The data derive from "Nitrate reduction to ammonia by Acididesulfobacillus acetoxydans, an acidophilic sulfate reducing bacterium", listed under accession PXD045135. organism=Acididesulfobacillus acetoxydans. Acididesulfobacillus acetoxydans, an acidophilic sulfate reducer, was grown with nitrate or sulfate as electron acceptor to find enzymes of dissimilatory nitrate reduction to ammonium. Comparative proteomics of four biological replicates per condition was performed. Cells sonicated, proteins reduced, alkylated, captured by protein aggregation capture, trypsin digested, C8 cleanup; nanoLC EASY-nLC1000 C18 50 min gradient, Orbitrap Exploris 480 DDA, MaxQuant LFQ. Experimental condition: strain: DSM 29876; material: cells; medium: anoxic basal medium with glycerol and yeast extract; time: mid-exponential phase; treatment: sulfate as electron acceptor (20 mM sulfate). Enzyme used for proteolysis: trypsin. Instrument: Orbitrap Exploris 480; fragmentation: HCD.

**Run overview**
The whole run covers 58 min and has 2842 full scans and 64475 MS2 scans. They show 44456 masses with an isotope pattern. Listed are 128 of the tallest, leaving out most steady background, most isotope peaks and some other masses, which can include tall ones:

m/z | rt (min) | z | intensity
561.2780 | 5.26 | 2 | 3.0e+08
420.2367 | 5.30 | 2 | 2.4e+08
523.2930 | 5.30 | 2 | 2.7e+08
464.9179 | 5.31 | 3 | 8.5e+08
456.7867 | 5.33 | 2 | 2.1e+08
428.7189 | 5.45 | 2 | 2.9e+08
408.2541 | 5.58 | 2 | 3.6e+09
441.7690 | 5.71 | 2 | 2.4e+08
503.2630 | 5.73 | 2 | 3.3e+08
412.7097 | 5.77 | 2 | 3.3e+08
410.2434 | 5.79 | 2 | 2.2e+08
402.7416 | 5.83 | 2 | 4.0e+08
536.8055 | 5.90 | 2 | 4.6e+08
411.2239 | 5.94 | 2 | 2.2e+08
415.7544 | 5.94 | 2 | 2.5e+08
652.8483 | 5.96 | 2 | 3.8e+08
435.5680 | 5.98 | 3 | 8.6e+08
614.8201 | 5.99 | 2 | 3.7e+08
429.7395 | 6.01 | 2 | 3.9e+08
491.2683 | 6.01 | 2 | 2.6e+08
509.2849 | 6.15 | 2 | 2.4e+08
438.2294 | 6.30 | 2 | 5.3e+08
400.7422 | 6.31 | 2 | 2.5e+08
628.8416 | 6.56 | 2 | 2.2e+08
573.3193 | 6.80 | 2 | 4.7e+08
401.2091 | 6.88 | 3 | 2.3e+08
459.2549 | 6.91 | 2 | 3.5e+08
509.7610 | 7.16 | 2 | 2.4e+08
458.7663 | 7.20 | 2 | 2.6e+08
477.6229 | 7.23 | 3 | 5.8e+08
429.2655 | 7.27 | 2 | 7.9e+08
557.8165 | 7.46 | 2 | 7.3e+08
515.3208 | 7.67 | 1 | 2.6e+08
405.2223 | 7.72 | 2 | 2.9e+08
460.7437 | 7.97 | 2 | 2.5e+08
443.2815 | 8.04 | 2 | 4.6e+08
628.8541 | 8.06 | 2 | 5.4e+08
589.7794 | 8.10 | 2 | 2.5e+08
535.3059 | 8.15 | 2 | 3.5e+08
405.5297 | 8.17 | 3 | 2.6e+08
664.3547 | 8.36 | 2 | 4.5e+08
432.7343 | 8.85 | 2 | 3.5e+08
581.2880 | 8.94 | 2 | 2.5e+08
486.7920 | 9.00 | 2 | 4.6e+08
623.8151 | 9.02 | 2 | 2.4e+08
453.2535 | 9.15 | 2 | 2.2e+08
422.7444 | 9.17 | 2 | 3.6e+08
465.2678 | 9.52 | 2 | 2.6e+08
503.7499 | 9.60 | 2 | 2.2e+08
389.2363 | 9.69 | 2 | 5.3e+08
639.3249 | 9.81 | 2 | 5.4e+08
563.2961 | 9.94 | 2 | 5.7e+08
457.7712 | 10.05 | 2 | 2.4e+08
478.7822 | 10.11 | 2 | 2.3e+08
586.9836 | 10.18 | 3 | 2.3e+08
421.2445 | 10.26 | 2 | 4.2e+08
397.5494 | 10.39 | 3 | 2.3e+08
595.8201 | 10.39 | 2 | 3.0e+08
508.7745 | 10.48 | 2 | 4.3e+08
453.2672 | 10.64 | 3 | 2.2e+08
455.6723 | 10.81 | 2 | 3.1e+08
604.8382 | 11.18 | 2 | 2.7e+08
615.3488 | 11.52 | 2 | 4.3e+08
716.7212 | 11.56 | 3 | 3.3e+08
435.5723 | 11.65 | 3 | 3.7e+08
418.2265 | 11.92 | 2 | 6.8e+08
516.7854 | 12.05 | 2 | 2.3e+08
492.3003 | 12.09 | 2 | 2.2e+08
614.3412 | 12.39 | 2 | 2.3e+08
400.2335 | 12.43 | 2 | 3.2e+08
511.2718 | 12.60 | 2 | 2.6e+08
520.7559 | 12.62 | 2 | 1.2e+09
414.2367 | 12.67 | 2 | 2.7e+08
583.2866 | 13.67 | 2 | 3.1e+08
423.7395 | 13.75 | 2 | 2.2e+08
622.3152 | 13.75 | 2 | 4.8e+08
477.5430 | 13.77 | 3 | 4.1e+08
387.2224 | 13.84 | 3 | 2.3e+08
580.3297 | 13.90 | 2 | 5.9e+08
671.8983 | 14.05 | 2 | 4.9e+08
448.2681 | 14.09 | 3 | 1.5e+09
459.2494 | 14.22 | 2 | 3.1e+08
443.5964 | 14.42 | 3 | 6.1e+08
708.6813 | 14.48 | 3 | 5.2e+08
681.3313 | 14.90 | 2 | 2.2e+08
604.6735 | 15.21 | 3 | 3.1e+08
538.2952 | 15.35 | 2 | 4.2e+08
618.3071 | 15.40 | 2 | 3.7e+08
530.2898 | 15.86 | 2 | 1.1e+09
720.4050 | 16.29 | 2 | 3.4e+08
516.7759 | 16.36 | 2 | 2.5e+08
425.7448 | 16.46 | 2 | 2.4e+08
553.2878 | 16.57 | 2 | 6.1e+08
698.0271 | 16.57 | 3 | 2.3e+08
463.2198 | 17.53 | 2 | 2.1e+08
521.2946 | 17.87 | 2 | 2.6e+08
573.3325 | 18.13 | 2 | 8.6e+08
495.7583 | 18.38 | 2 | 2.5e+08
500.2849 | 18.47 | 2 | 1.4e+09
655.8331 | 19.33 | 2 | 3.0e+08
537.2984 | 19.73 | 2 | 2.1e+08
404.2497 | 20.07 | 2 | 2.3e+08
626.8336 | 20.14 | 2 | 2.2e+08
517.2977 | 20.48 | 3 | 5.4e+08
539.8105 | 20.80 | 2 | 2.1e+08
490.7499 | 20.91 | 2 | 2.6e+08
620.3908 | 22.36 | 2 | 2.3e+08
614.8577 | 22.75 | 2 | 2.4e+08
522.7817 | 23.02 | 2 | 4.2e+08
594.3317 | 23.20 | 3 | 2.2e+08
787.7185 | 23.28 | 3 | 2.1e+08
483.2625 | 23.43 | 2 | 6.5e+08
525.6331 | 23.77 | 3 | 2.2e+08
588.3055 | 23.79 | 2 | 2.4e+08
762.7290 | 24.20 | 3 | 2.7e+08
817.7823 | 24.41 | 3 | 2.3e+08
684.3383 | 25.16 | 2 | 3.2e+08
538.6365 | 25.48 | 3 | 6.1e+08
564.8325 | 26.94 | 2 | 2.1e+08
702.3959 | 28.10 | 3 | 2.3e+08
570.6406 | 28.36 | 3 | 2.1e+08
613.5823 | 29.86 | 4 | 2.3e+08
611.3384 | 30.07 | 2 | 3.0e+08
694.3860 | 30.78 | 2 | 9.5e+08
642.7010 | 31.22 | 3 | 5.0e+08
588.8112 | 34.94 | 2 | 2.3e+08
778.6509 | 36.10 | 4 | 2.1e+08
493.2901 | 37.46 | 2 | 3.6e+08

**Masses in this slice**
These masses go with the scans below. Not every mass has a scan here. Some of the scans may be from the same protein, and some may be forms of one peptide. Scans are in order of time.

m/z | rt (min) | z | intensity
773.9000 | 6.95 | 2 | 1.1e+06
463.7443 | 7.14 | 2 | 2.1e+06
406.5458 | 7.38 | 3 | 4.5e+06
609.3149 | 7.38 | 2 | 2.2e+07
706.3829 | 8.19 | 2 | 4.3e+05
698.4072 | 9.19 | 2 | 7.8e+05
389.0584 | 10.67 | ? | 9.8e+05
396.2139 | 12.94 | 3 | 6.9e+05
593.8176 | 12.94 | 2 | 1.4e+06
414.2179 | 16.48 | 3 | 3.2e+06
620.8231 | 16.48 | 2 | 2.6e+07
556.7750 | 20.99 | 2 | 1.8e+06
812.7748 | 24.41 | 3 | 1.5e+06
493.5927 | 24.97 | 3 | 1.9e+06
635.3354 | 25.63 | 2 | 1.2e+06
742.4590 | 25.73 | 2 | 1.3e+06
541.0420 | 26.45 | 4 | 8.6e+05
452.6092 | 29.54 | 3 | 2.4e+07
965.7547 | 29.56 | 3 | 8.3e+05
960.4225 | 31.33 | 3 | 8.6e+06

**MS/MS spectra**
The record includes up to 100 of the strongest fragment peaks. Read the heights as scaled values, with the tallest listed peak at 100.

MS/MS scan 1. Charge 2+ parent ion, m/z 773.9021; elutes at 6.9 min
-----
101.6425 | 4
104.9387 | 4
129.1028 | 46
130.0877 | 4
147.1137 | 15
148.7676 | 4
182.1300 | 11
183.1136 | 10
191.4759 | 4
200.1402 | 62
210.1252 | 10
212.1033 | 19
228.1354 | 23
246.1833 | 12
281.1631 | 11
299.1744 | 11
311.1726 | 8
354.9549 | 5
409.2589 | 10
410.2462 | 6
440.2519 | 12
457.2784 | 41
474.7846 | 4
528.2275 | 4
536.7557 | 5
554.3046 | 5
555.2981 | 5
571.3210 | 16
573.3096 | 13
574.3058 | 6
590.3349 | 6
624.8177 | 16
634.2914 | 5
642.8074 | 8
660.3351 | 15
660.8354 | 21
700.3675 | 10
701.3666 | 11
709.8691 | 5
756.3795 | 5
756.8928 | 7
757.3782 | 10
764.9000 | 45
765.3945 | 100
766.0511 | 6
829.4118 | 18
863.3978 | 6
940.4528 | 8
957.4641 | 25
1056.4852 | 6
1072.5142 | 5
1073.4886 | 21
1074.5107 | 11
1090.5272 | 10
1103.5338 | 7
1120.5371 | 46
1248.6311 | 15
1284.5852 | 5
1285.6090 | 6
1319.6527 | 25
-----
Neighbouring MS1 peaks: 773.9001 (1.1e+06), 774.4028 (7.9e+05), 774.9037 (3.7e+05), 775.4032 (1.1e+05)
Proposed peptides:
  QVAKYQEENPNVK (confidence 0.99)
Ions assigned: y1-H2O = 129.1028 | y1-NH3 = 130.0877 | y1 = 147.1137 | a2 = 200.1402 | b2-H2O = 210.1252 | internal-NP = 212.1033 | b2 = 228.1354 | y2 = 246.1833 | b3-H2O = 281.1631 | b3 = 299.1744 | internal-PNV = 311.1726 | b4-H2O = 409.2589 | b4-NH3 = 410.2462 | y4-NH3 = 440.2519 | y4 = 457.2784 | b9-H2O²⁺ = 536.7557 | y5-NH3 = 554.3046 | y5 = 571.3210 | b5-NH3 = 573.3096 | b5 = 590.3349 | y10²⁺ = 624.8177 | b11-NH3²⁺ = 642.8074 | y11²⁺ = 660.3351 | y11²⁺ 13C = 660.8354 | y6 = 700.3675 | b6-NH3 = 701.3666 | y12²⁺ = 709.8691 | prec-H2O²⁺ = 764.9000 | prec-NH3²⁺ = 765.3945 | y7 = 829.4118 | y8-NH3 = 940.4528 | y8 = 957.4641 | b9-H2O = 1072.5142 | b9-NH3 = 1073.4886 | b9 = 1090.5272 | y9 = 1120.5371 | y10 = 1248.6311 | b11-NH3 = 1284.5852 | y11 = 1319.6527

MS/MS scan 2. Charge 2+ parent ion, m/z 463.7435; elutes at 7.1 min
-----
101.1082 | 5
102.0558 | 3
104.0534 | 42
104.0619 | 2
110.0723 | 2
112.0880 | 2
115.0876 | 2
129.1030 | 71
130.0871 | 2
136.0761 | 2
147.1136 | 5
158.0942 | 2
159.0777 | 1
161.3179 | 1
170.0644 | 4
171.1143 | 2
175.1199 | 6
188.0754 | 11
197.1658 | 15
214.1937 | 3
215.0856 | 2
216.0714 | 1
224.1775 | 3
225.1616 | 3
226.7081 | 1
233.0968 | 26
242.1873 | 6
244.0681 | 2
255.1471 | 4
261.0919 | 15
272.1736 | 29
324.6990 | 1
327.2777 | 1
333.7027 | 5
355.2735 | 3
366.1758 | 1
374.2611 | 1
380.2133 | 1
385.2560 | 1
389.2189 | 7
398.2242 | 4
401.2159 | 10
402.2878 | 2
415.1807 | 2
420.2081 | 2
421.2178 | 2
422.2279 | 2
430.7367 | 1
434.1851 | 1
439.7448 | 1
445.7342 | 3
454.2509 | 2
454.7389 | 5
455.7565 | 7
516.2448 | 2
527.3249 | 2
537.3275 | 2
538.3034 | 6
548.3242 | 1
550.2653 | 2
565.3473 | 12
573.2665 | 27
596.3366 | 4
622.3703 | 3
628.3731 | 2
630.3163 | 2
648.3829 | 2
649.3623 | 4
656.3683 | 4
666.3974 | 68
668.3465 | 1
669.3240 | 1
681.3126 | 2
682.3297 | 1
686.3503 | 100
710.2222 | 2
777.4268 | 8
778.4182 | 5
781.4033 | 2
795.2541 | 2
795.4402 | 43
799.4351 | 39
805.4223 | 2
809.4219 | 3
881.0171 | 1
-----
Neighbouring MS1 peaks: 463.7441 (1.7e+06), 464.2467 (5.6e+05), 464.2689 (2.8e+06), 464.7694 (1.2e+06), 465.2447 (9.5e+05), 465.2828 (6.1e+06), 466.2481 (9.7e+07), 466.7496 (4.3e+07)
Proposed peptides:
  METYRVK (confidence 0.99)
Ions assigned: immonium K = 101.1082 | immonium E = 102.0558 | immonium M = 104.0534 | immonium R-NH3 = 112.0880 | y1-H2O = 129.1030 | y1-NH3 = 130.0871 | immonium Y = 136.0761 | y1 = 147.1136 | a2 = 233.0968 | b2 = 261.0919 | y5-H2O²⁺ = 324.6990 | y5²⁺ = 333.7027 | y3-NH3 = 385.2560 | y6-H2O²⁺ = 389.2189 | y6²⁺ = 398.2242 | y3 = 402.2878 | prec-H2O²⁺ = 454.7389 | y4-NH3 = 548.3242 | internal-ETYR = 550.2653 | y4 = 565.3473 | y5-H2O = 648.3829 | y5 = 666.3974 | b5 = 681.3126 | y6-H2O = 777.4268 | y6-NH3 = 778.4182 | y6 = 795.4402
Probably co-isolated: KILGDEPR (2+), giving y1 = 175.1199 | b2 = 242.1873 | y2 = 272.1736 | b3 = 355.2735 | y3 = 401.2159 | y4 = 516.2448 | b5 = 527.3249 | y5 = 573.2665 | b6 = 656.3683 | y6 = 686.3503 | y7 = 799.4351

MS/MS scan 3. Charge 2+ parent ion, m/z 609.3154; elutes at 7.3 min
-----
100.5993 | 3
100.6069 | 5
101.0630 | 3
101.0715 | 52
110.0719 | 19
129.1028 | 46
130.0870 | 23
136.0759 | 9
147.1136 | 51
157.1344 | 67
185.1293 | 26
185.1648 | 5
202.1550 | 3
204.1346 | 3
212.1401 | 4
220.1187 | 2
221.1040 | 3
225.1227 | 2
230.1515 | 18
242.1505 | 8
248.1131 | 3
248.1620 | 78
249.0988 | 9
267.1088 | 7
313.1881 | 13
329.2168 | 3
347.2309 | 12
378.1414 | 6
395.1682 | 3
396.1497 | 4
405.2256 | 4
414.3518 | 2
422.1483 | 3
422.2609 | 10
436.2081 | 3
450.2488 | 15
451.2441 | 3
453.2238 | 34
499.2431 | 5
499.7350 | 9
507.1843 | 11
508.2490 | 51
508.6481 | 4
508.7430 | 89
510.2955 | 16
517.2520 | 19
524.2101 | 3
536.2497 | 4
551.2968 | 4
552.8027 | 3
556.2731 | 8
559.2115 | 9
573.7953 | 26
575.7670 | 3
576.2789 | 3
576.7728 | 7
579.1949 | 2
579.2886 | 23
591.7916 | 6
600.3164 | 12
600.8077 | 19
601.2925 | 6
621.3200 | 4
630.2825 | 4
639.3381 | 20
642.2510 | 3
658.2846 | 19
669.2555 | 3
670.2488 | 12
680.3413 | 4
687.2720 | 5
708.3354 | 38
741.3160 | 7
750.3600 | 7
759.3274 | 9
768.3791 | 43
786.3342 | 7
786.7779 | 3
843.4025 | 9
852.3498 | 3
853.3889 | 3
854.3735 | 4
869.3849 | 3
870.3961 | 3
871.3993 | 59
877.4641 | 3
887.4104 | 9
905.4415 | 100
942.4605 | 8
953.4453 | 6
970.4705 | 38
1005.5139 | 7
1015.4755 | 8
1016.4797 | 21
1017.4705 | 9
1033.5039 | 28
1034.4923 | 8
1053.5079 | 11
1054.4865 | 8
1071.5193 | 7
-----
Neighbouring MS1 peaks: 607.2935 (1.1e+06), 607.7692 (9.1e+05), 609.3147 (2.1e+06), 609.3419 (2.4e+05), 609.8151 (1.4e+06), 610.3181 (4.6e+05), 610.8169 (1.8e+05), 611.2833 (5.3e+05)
Proposed peptides:
  ALQHEEYVTK (confidence 0.99)
Ions assigned: immonium Q = 101.0715 | immonium H = 110.0719 | y1-H2O = 129.1028 | y1-NH3 = 130.0870 | immonium Y = 136.0759 | y1 = 147.1136 | a2 = 157.1344 | b2 = 185.1293 | y2-H2O = 230.1515 | internal-LQ = 242.1505 | y2 = 248.1620 | internal-HE-H2O = 249.0988 | internal-HE = 267.1088 | b3 = 313.1881 | y3-H2O = 329.2168 | y3 = 347.2309 | internal-QHE = 395.1682 | b7²⁺ = 436.2081 | b4 = 450.2488 | y7²⁺ = 453.2238 | y8-H2O²⁺ = 508.2490 | y8-NH3²⁺ = 508.7430 | y4 = 510.2955 | y8²⁺ = 517.2520 | internal-QHEE = 524.2101 | a5 = 551.2968 | y9²⁺ = 573.7953 | b5 = 579.2886 | prec-NH3²⁺ = 600.8077 | y5 = 639.3381 | a6 = 680.3413 | b6 = 708.3354 | y6 = 768.3791 | a7 = 843.4025 | b7-H2O = 853.3889 | b7-NH3 = 854.3735 | b7 = 871.3993 | y7 = 905.4415 | b8-NH3 = 953.4453 | b8 = 970.4705 | y8-NH3 = 1016.4797 | y8 = 1033.5039 | b9-H2O = 1053.5079 | b9-NH3 = 1054.4865 | b9 = 1071.5193

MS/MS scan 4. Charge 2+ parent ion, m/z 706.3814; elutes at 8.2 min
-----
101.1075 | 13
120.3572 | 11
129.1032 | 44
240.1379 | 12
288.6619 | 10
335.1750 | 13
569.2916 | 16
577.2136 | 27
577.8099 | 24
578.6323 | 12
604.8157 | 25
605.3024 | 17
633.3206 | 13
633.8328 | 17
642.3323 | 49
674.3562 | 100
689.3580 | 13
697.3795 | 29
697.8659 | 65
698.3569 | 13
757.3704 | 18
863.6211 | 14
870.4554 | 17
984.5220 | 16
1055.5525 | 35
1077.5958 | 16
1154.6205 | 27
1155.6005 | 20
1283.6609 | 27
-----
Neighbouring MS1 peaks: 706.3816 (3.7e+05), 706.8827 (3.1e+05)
Proposed peptides:
  KEVANLRHEMGK (confidence 0.99)
Ions assigned: a1 = 101.1075 | y1-H2O = 129.1032 | b2-H2O = 240.1379 | y3 = 335.1750 | y10-NH3²⁺ = 569.2916 | y10²⁺ = 577.8099 | b10²⁺ = 604.8157 | b11²⁺ = 633.3206 | y11²⁺ = 642.3323 | prec-H2O²⁺ = 697.3795 | prec-NH3²⁺ = 697.8659 | y6 = 757.3704 | y7 = 870.4554 | y8 = 984.5220 | y9 = 1055.5525 | b9 = 1077.5958 | y10 = 1154.6205 | y11 = 1283.6609

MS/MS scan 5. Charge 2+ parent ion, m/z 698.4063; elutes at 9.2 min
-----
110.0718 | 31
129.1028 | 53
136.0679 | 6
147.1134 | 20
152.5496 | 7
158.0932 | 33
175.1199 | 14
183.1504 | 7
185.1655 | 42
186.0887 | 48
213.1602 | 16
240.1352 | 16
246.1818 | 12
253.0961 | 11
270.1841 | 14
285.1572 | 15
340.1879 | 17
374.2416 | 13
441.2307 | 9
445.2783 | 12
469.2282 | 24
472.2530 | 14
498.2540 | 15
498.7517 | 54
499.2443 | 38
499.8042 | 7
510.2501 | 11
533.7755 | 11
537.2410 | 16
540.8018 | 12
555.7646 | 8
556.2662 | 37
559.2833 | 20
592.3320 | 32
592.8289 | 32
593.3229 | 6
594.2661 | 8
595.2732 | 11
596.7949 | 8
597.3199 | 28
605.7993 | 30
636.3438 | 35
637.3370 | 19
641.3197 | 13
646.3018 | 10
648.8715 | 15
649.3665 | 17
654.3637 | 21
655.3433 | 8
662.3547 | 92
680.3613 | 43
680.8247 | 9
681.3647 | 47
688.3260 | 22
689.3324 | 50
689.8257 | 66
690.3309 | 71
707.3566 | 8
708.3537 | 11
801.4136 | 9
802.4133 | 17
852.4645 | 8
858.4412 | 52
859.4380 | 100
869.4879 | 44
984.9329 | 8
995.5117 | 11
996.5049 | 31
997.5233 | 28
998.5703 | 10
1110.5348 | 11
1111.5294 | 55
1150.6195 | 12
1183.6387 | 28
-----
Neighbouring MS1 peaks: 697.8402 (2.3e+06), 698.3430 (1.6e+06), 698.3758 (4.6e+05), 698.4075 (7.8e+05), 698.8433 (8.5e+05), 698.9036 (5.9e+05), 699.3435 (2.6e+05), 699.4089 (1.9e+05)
Proposed peptides:
  VIGEKGNPGVAGAVK (confidence 0.99)
Ions assigned: y1-H2O = 129.1028 | y1 = 147.1134 | a2 = 185.1655 | b2 = 213.1602 | y2 = 246.1818 | b3 = 270.1841 | y4 = 374.2416 | y5 = 445.2783 | y13²⁺ = 592.3320 | y13²⁺ 13C = 592.8289 | y14²⁺ = 648.8715 | b7-NH3 = 681.3647 | b9 = 852.4645 | y10 = 869.4879 | b13 = 1150.6195 | y13 = 1183.6387
Probably co-isolated: NAVDHGIESPAER (2+), giving y1 = 175.1199 | b2 = 186.0887 | b3 = 285.1572 | y4 = 472.2530 | b5 = 537.2410 | y5 = 559.2833 | b6 = 594.2661 | y6 = 688.3260 | y7 = 801.4136 | y8 = 858.4412

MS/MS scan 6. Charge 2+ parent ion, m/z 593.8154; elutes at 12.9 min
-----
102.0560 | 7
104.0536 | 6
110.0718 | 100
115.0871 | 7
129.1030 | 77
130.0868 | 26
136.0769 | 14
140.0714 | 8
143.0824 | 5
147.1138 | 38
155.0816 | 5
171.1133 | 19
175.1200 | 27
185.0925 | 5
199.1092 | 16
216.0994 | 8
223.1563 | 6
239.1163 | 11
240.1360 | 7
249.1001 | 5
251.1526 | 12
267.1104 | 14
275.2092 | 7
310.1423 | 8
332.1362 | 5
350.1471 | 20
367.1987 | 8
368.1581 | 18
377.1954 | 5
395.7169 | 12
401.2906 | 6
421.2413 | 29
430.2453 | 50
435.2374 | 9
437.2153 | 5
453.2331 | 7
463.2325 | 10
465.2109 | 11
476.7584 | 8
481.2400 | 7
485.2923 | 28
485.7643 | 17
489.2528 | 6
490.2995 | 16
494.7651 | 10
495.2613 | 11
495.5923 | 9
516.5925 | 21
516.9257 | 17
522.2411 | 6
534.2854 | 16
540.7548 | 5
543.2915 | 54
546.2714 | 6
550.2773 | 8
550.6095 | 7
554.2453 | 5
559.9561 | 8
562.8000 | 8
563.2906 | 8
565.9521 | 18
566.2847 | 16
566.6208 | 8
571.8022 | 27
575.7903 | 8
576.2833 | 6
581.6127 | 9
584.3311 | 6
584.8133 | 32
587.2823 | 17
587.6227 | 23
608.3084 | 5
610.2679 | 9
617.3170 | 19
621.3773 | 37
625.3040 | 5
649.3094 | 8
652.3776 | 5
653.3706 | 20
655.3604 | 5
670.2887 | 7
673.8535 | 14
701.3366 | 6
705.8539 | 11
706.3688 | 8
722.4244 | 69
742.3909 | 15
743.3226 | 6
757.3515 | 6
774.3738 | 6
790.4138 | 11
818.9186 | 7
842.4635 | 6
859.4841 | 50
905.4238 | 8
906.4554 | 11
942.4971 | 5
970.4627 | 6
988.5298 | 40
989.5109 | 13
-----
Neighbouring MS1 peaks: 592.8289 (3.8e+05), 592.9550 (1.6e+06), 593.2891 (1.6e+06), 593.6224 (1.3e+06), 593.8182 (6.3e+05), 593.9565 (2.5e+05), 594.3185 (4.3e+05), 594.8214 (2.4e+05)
Proposed peptides:
  TPEHTGYLLR (confidence 0.99)
Ions assigned: immonium E = 102.0560 | immonium H = 110.0718 | immonium Y = 136.0769 | a2 = 171.1133 | y1 = 175.1200 | b2 = 199.1092 | internal-HT = 239.1163 | internal-EH-H2O = 249.1001 | internal-EH = 267.1104 | b3-H2O = 310.1423 | y3 = 401.2906 | y7-H2O²⁺ = 421.2413 | y7²⁺ = 430.2453 | a4 = 437.2153 | b4 = 465.2109 | y8-H2O²⁺ = 485.7643 | y8²⁺ = 494.7651 | y9-H2O²⁺ = 534.2854 | y9²⁺ = 543.2915 | prec-H2O²⁺ = 584.8133 | y5 = 621.3773 | y6 = 722.4244 | y7-NH3 = 842.4635 | y7 = 859.4841 | y8 = 988.5298
Probably co-isolated: ETHLM[Oxidation]MLDHYSQKK (3+), giving y1 = 147.1138 | y2 = 275.2092 | b3 = 368.1581 | b4 = 481.2400 | y4 = 490.2995 | y5 = 653.3706

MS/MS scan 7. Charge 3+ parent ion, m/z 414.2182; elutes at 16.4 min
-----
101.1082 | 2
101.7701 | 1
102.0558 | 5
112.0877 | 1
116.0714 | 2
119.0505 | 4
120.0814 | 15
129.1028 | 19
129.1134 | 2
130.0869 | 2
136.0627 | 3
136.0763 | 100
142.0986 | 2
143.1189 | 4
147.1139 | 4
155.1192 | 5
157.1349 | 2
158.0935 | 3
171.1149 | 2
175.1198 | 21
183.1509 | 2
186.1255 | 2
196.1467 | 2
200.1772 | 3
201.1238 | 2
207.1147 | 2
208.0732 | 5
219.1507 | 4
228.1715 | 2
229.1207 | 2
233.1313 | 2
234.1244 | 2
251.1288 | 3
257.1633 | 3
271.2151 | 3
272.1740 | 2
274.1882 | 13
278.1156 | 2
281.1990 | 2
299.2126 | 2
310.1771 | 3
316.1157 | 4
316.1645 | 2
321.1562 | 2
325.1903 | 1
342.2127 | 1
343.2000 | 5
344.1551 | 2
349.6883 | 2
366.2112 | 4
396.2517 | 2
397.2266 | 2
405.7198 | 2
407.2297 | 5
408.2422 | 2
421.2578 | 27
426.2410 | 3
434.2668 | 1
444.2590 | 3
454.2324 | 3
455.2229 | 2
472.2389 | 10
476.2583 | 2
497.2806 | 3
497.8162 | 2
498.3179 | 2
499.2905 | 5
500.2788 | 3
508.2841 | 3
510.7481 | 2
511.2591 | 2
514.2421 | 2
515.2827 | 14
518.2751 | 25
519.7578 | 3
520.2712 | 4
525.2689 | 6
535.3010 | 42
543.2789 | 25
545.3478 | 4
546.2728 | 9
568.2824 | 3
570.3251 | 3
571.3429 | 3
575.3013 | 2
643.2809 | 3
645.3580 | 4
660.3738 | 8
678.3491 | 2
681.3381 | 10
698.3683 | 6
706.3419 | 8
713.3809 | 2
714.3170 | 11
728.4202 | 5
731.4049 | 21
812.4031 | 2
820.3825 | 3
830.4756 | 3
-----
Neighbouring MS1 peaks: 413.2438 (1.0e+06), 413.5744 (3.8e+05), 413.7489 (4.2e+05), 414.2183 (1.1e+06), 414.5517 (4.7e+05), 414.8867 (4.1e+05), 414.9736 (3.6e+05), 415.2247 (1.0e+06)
Proposed peptides:
  KVDEAYNFVR (confidence 0.99)
Ions assigned: a1 = 101.1082 | immonium E = 102.0558 | immonium R-NH3 = 112.0877 | immonium F = 120.0814 | immonium R = 129.1134 | immonium Y = 136.0763 | y1-NH3 = 158.0935 | y1 = 175.1198 | a2 = 200.1772 | b2 = 228.1715 | y2-NH3 = 257.1633 | y2 = 274.1882 | internal-YN = 278.1156 | internal-DEA = 316.1157 | b3-H2O = 325.1903 | b3 = 343.2000 | y5²⁺ = 349.6883 | y3 = 421.2578 | b4-H2O = 454.2324 | b4 = 472.2389 | a5 = 515.2827 | y4-NH3 = 518.2751 | b5-H2O = 525.2689 | y4 = 535.3010 | b5 = 543.2789 | a6 = 678.3491 | y5-NH3 = 681.3381 | y5 = 698.3683 | b6 = 706.3419 | b7 = 820.3825

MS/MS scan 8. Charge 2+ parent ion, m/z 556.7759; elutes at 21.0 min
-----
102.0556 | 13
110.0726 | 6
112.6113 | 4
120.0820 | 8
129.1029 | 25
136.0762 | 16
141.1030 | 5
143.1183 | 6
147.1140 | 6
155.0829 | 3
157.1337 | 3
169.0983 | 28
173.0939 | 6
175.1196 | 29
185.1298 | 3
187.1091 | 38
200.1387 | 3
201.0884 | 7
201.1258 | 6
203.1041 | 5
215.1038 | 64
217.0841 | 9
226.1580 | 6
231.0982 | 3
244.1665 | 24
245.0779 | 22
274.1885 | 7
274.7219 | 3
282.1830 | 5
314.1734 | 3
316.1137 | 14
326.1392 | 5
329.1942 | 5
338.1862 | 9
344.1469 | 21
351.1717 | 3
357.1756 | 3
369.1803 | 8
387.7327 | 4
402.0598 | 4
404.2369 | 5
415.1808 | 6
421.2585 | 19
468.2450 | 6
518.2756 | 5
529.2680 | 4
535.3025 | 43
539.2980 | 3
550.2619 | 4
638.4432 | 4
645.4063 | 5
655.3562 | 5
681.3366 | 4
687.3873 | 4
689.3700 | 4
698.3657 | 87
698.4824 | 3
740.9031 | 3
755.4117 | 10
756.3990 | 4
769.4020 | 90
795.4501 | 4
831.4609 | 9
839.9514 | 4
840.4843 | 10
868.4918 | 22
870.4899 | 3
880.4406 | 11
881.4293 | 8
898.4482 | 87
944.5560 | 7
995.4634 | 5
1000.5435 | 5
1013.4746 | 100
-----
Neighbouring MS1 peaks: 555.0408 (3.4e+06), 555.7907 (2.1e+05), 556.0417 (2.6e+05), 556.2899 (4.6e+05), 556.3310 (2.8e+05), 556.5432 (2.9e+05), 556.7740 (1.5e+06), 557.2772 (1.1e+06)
Against scan 7, the neutral mass is about 128.10 Da lighter. Shared peaks include that scan's y1, y2, y3, y4 and y5. Shifted by that mass: that scan's b3 to 215.1038 (b2 here), b4 to 344.1469 (b3 here), b5 to 415.1808 (b4 here).
Proposed peptides:
  VDEAYNFVR (confidence 0.99)
Ions assigned: immonium E = 102.0556 | immonium F = 120.0820 | immonium Y = 136.0762 | internal-EA-CO = 173.0939 | y1 = 175.1196 | a2 = 187.1091 | internal-EA = 201.0884 | b2 = 215.1038 | internal-DE-CO = 217.0841 | internal-DE = 245.0779 | y2 = 274.1885 | internal-DEA = 316.1137 | b3-H2O = 326.1392 | b3 = 344.1469 | b4 = 415.1808 | y3 = 421.2585 | y4-NH3 = 518.2756 | y4 = 535.3025 | y5-NH3 = 681.3366 | y5 = 698.3657 | y6 = 769.4020 | y7-H2O = 880.4406 | y7 = 898.4482 | y8-H2O = 995.4634 | y8 = 1013.4746

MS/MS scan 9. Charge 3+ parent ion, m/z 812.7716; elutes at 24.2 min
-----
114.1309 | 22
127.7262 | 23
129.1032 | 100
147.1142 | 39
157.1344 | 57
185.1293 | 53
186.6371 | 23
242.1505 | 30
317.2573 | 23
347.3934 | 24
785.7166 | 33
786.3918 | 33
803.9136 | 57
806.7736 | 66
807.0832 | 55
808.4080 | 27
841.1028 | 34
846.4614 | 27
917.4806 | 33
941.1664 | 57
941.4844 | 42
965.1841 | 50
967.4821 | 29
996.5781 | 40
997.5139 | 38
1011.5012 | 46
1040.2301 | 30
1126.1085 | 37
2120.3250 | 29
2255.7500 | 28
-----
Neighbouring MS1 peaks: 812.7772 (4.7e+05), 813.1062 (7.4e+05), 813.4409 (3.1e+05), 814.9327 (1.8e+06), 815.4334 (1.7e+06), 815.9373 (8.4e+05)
Proposed peptides: unidentified

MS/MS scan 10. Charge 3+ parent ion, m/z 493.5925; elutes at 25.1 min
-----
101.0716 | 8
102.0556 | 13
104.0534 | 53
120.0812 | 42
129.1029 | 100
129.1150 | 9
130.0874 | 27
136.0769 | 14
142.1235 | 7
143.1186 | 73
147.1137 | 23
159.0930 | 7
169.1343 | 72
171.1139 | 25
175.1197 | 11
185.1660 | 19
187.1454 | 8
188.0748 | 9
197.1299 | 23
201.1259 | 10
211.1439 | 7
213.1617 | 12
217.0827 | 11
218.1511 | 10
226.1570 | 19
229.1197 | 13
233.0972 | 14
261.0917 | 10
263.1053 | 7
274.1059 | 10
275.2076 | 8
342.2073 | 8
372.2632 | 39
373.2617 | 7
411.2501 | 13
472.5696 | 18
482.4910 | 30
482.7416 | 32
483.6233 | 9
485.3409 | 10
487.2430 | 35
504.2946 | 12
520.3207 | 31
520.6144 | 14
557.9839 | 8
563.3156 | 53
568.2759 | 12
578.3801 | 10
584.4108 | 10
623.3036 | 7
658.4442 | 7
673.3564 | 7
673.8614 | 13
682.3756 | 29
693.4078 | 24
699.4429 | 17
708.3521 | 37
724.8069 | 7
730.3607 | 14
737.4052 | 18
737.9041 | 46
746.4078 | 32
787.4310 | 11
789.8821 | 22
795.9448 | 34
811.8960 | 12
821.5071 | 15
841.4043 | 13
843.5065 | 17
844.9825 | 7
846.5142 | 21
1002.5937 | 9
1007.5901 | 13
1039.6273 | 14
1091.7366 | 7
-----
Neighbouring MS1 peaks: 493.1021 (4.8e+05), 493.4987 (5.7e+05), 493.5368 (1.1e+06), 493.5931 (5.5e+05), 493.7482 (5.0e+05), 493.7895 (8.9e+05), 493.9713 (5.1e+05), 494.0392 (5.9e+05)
Proposed peptides:
  MESEGVFDVLPKK (confidence 0.99)
Ions assigned: immonium E = 102.0556 | immonium M = 104.0534 | immonium F = 120.0812 | y1-H2O = 129.1029 | y1-NH3 = 130.0874 | y1 = 147.1137 | a2 = 233.0972 | b2 = 261.0917 | y2 = 275.2076 | y3 = 372.2632 | y4 = 485.3409 | y5 = 584.4108 | y6 = 699.4429 | y7 = 846.5142 | y9 = 1002.5937

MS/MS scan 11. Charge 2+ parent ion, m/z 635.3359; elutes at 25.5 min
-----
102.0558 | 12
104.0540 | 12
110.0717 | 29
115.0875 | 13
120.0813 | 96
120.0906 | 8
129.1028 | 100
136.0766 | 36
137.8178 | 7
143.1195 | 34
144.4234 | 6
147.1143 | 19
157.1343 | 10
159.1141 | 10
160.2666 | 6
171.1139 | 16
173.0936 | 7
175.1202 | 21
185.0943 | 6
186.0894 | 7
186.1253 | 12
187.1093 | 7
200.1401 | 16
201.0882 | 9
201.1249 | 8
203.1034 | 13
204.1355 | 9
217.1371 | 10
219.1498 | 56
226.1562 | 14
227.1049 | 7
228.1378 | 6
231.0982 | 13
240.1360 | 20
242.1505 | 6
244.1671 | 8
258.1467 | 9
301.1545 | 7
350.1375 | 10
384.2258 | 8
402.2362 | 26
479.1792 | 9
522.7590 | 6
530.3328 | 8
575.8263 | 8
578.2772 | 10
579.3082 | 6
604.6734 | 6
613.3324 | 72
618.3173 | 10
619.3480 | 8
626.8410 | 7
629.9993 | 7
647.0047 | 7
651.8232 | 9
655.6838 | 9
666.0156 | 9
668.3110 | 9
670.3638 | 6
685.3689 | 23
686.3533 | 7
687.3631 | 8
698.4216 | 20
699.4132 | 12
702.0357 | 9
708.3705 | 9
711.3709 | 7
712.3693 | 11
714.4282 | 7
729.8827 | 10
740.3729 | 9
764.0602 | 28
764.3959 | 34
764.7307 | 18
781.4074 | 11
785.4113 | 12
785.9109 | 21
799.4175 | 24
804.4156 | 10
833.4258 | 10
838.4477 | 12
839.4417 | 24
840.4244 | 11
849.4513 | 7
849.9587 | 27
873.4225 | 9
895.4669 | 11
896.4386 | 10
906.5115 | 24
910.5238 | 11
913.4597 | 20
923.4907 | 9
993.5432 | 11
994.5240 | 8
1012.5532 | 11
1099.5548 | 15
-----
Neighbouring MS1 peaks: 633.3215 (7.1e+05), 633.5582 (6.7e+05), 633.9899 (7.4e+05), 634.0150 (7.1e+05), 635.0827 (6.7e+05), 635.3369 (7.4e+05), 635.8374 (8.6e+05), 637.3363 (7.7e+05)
Proposed peptides:
  GISVNWPNPTGK (confidence 0.99)
Ions assigned: y1-H2O = 129.1028 | a2 = 143.1195 | y1 = 147.1143 | b2 = 171.1139 | y2-H2O = 186.1253 | y2-NH3 = 187.1093 | y2 = 204.1355 | b3-H2O = 240.1360 | b3 = 258.1467 | internal-SVN = 301.1545 | y4-H2O = 384.2258 | y4 = 402.2362 | y6 = 613.3324 | y7-H2O = 781.4074 | y7 = 799.4175 | y8-NH3 = 896.4386 | y8 = 913.4597 | y9-H2O = 994.5240 | y10 = 1099.5548

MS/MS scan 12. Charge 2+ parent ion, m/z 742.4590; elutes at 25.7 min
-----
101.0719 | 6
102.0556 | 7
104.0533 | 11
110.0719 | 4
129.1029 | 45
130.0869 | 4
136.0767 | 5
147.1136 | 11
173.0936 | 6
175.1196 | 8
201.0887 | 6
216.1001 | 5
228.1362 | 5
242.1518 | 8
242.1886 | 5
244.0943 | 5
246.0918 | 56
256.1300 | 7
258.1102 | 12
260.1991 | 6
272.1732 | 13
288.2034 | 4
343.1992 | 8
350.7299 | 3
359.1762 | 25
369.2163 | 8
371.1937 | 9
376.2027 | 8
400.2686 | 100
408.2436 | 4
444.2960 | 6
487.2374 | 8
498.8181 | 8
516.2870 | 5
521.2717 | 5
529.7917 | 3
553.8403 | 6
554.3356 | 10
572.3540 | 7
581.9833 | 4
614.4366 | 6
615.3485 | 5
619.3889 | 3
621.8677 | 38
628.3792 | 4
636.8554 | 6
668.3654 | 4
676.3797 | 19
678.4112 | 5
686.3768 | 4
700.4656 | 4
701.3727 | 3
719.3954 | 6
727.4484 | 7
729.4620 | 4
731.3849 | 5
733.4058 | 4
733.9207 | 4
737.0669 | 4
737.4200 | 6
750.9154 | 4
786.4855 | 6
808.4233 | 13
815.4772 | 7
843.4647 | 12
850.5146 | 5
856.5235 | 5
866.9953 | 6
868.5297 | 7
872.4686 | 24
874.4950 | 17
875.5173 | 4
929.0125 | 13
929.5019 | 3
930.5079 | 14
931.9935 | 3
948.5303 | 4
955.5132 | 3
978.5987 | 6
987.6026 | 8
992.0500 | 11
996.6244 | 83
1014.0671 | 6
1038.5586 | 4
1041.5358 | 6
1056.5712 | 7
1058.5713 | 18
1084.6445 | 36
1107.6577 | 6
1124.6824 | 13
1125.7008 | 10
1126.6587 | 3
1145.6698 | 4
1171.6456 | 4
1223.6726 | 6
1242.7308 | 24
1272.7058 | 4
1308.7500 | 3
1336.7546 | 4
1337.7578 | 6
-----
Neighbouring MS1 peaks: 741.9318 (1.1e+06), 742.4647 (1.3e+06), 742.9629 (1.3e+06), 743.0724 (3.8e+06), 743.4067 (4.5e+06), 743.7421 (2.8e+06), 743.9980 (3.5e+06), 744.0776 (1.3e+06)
Proposed peptides:
  KLPSALFVIDPRK (confidence 0.99)
Ions assigned: y1-H2O = 129.1029 | y1-NH3 = 130.0869 | y1 = 147.1136 | b2 = 242.1886 | internal-PSA = 256.1300 | internal-LPSA = 369.2163 | y3 = 400.2686 | internal-PSALF = 516.2870 | internal-PSALFV = 615.3485 | y11²⁺ = 621.8677 | y5 = 628.3792 | y12²⁺ = 678.4112 | y6 = 727.4484 | b8 = 856.5235 | y8 = 987.6026 | b10 = 1084.6445 | y10 = 1145.6698 | y11 = 1242.7308
Probably co-isolated: AEGLIKDVETIQDDKQGVIR (3+), giving y1 = 175.1196 | b2 = 201.0887 | b3 = 258.1102 | y2 = 288.2034 | b4 = 371.1937 | y4 = 444.2960 | y5 = 572.3540 | y7 = 815.4772 | y8 = 930.5079 | b9 = 955.5132 | y10 = 1171.6456

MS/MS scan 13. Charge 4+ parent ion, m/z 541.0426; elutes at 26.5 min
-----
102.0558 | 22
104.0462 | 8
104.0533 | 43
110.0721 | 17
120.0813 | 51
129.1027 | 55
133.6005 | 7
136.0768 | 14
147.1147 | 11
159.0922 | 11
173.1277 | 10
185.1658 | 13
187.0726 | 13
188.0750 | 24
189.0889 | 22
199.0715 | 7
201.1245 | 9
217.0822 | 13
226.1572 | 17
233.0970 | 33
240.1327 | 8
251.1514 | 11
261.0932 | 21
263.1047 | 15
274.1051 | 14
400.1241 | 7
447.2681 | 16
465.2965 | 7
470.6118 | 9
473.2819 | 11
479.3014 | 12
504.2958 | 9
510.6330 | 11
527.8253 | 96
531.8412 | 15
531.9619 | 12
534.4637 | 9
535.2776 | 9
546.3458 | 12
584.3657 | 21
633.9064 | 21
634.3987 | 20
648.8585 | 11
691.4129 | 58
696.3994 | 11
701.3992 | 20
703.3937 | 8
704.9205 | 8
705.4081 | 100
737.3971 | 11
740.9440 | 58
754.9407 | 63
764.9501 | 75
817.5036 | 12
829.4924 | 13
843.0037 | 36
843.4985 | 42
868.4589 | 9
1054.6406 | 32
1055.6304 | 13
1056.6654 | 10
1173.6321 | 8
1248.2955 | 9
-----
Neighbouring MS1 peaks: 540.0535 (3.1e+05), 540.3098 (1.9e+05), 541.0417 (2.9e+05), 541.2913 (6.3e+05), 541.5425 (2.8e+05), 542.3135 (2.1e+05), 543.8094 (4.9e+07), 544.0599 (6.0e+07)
Relative to scan 10, the neutral mass is about 682.39 Da heavier. Shared peaks include that scan's b2. Moved by the same mass: that scan's y1 to 829.4924 (y7 here), y3 to 1054.6406 (y9 here).
Proposed peptides:
  MESEGVFDVLPKKEVANLR (confidence 0.99)
Ions assigned: immonium E = 102.0558 | immonium M = 104.0533 | immonium F = 120.0813 | a2 = 233.0970 | b2 = 261.0932 | internal-SEG = 274.1051 | y4 = 473.2819 | y8²⁺ = 479.3014 | y9²⁺ = 527.8253 | y10²⁺ = 584.3657 | y11²⁺ = 633.9064 | y12²⁺ = 691.4129 | y6 = 701.3992 | y13²⁺ = 764.9501 | y7 = 829.4924 | y15²⁺ = 843.0037 | y15²⁺ 13C = 843.4985 | y9 = 1054.6406

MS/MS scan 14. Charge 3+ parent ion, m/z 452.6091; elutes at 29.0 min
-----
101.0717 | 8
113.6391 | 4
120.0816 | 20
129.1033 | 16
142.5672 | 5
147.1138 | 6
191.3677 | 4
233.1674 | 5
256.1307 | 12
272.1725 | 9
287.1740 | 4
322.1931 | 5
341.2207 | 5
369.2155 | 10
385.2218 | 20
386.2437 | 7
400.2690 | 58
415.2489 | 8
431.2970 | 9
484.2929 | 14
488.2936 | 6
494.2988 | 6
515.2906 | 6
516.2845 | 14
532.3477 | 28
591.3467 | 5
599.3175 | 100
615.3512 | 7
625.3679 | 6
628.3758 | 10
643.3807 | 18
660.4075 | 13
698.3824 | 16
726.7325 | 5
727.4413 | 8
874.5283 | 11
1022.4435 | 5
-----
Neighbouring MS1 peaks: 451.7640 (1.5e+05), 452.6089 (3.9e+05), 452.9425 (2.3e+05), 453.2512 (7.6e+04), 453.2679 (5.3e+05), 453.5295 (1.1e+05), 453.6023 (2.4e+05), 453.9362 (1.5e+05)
Relative to scan 12, this peptide measures about 128.10 Da lighter. Recurring here: scan 12's y1, y3, y5 and y6.
Proposed peptides:
  LPSALFVIDPRK (confidence 0.99)
Ions assigned: immonium F = 120.0816 | y1-H2O = 129.1033 | y1 = 147.1138 | internal-PSA = 256.1307 | a4 = 341.2207 | b4 = 369.2155 | y3 = 400.2690 | y8²⁺ = 494.2988 | y4 = 515.2906 | internal-PSALF = 516.2845 | internal-PSALFV = 615.3512 | y5 = 628.3758 | y6 = 727.4413 | y7 = 874.5283
Probably co-isolated: RIDVDVQTGKVK (3+), giving b3 = 385.2218 | y4 = 431.2970 | y5 = 532.3477 | b5 = 599.3175 | y6 = 660.4075 | b6 = 698.3824

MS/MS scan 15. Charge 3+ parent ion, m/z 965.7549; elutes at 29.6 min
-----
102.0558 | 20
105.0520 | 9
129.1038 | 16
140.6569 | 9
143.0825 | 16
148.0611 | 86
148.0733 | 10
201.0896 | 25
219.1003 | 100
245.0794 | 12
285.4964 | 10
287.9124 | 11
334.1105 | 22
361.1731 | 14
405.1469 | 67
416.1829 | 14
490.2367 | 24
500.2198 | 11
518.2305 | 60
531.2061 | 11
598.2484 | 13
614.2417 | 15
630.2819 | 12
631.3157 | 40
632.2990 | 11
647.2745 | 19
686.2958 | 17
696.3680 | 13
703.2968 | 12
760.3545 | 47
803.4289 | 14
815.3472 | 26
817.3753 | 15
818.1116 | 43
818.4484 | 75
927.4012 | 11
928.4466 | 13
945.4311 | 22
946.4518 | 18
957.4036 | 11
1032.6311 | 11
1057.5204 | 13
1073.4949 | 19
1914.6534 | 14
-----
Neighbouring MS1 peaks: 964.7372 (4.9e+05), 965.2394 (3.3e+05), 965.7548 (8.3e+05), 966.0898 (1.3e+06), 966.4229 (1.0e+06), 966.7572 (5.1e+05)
Proposed peptides:
  M[Oxidation]ADAILEGQQGSLDEAEEASENTEAAAE (confidence 0.90)
Ions assigned: immonium E = 102.0558 | internal-AA = 143.0825 | y1 = 148.0611 | y2-H2O = 201.0896 | y2 = 219.1003 | internal-DE = 245.0794 | b3 = 334.1105 | y4 = 361.1731 | b4 = 405.1469 | internal-NTEA = 416.1829 | a5 = 490.2367 | b5-H2O = 500.2198 | b5 = 518.2305 | b6 = 631.3157 | b7 = 760.3545 | b8 = 817.3753 | b9 = 945.4311 | b10 = 1073.4949

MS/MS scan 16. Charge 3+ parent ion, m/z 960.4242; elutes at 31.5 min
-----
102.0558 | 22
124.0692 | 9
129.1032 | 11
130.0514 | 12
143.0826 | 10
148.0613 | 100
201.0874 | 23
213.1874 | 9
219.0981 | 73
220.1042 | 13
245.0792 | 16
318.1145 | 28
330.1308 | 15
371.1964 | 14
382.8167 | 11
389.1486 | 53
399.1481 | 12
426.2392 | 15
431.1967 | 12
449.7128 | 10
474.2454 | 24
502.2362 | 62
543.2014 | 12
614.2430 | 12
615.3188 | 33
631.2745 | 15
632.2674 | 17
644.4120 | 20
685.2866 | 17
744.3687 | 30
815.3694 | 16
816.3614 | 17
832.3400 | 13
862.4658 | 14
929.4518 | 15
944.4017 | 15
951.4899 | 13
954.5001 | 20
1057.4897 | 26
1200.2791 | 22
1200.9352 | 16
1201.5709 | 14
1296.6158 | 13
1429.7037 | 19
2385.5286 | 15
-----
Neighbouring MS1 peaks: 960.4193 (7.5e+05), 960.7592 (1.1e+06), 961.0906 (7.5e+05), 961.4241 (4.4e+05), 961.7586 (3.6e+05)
Compared with scan 15, this peptide measures about 15.99 Da lighter. Recurring here: scan 15's y1 and y2. Shifted by that mass: scan 15's b3 to 318.1145, b4 to 389.1486, b5 to 502.2362, b6 to 615.3188, b7 to 744.3687.
Proposed peptides:
  MADAILEGQQGSLDEAEEASENTEAAAE (confidence 0.90)
Ions assigned: immonium E = 102.0558 | y1-H2O = 130.0514 | internal-AA = 143.0826 | y1 = 148.0613 | y2-H2O = 201.0874 | y2 = 219.0981 | internal-DE = 245.0792 | b3 = 318.1145 | internal-EAE = 330.1308 | internal-ADAI = 371.1964 | b4 = 389.1486 | b5 = 502.2362 | b6 = 615.3188 | b7 = 744.3687 | b9 = 929.4518 | b10 = 1057.4897 | b12 = 1201.5709 | b13-H2O = 1296.6158

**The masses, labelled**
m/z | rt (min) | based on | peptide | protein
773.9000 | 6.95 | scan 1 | QVAKYQEENPNVK | Phosphate-binding protein (A0A8S0X3W3)
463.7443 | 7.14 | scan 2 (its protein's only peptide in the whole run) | METYRVK | Looped-hinge helix DNA binding domain, AbrB (A0A8S0XB15) (rests on one peptide)
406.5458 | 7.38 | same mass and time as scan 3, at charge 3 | ALQHEEYVTK | Ferritin (A0A8S0W638)
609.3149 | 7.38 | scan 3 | ALQHEEYVTK | Ferritin (A0A8S0W638)
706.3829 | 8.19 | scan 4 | KEVANLRHEMGK | rpsB
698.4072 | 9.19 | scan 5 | VIGEKGNPGVAGAVK | Phosphate-binding protein (A0A8S0X3W3)
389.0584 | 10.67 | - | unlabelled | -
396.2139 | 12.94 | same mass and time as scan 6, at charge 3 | TPEHTGYLLR | carB
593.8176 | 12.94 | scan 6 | TPEHTGYLLR | carB
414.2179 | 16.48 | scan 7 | KVDEAYNFVR | rpsB
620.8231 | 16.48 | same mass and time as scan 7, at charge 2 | KVDEAYNFVR | rpsB
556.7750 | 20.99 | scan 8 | VDEAYNFVR | rpsB
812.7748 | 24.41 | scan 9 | unlabelled | -
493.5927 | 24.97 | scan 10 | MESEGVFDVLPKK | rpsB
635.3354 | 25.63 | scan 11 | GISVNWPNPTGK | Phosphate-binding protein (A0A8S0X3W3)
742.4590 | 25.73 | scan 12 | KLPSALFVIDPRK | rpsB
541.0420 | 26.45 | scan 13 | MESEGVFDVLPKKEVANLR | rpsB
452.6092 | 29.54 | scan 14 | LPSALFVIDPRK | rpsB
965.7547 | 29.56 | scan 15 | M[Oxidation]ADAILEGQQGSLDEAEEASENTEAAAE | rpsB
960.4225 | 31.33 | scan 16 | MADAILEGQQGSLDEAEEASENTEAAAE | rpsB

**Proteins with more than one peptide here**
- Scans 1, 5 and 11: 3 peptides of Phosphate-binding protein (DEACI_0982, A0A8S0X3W3). These scans cover residues 61-73 and 208-234 of its 369 residues.
- Scans 4, 7, 8, 10, 12, 13, 14, 15 and 16: 8 peptides of Small ribosomal subunit protein uS2 (rpsB, A0A8S0Y3Y4). These scans cover residues 49-58, 120-143, 156-168 and 217-244 of its 244 residues.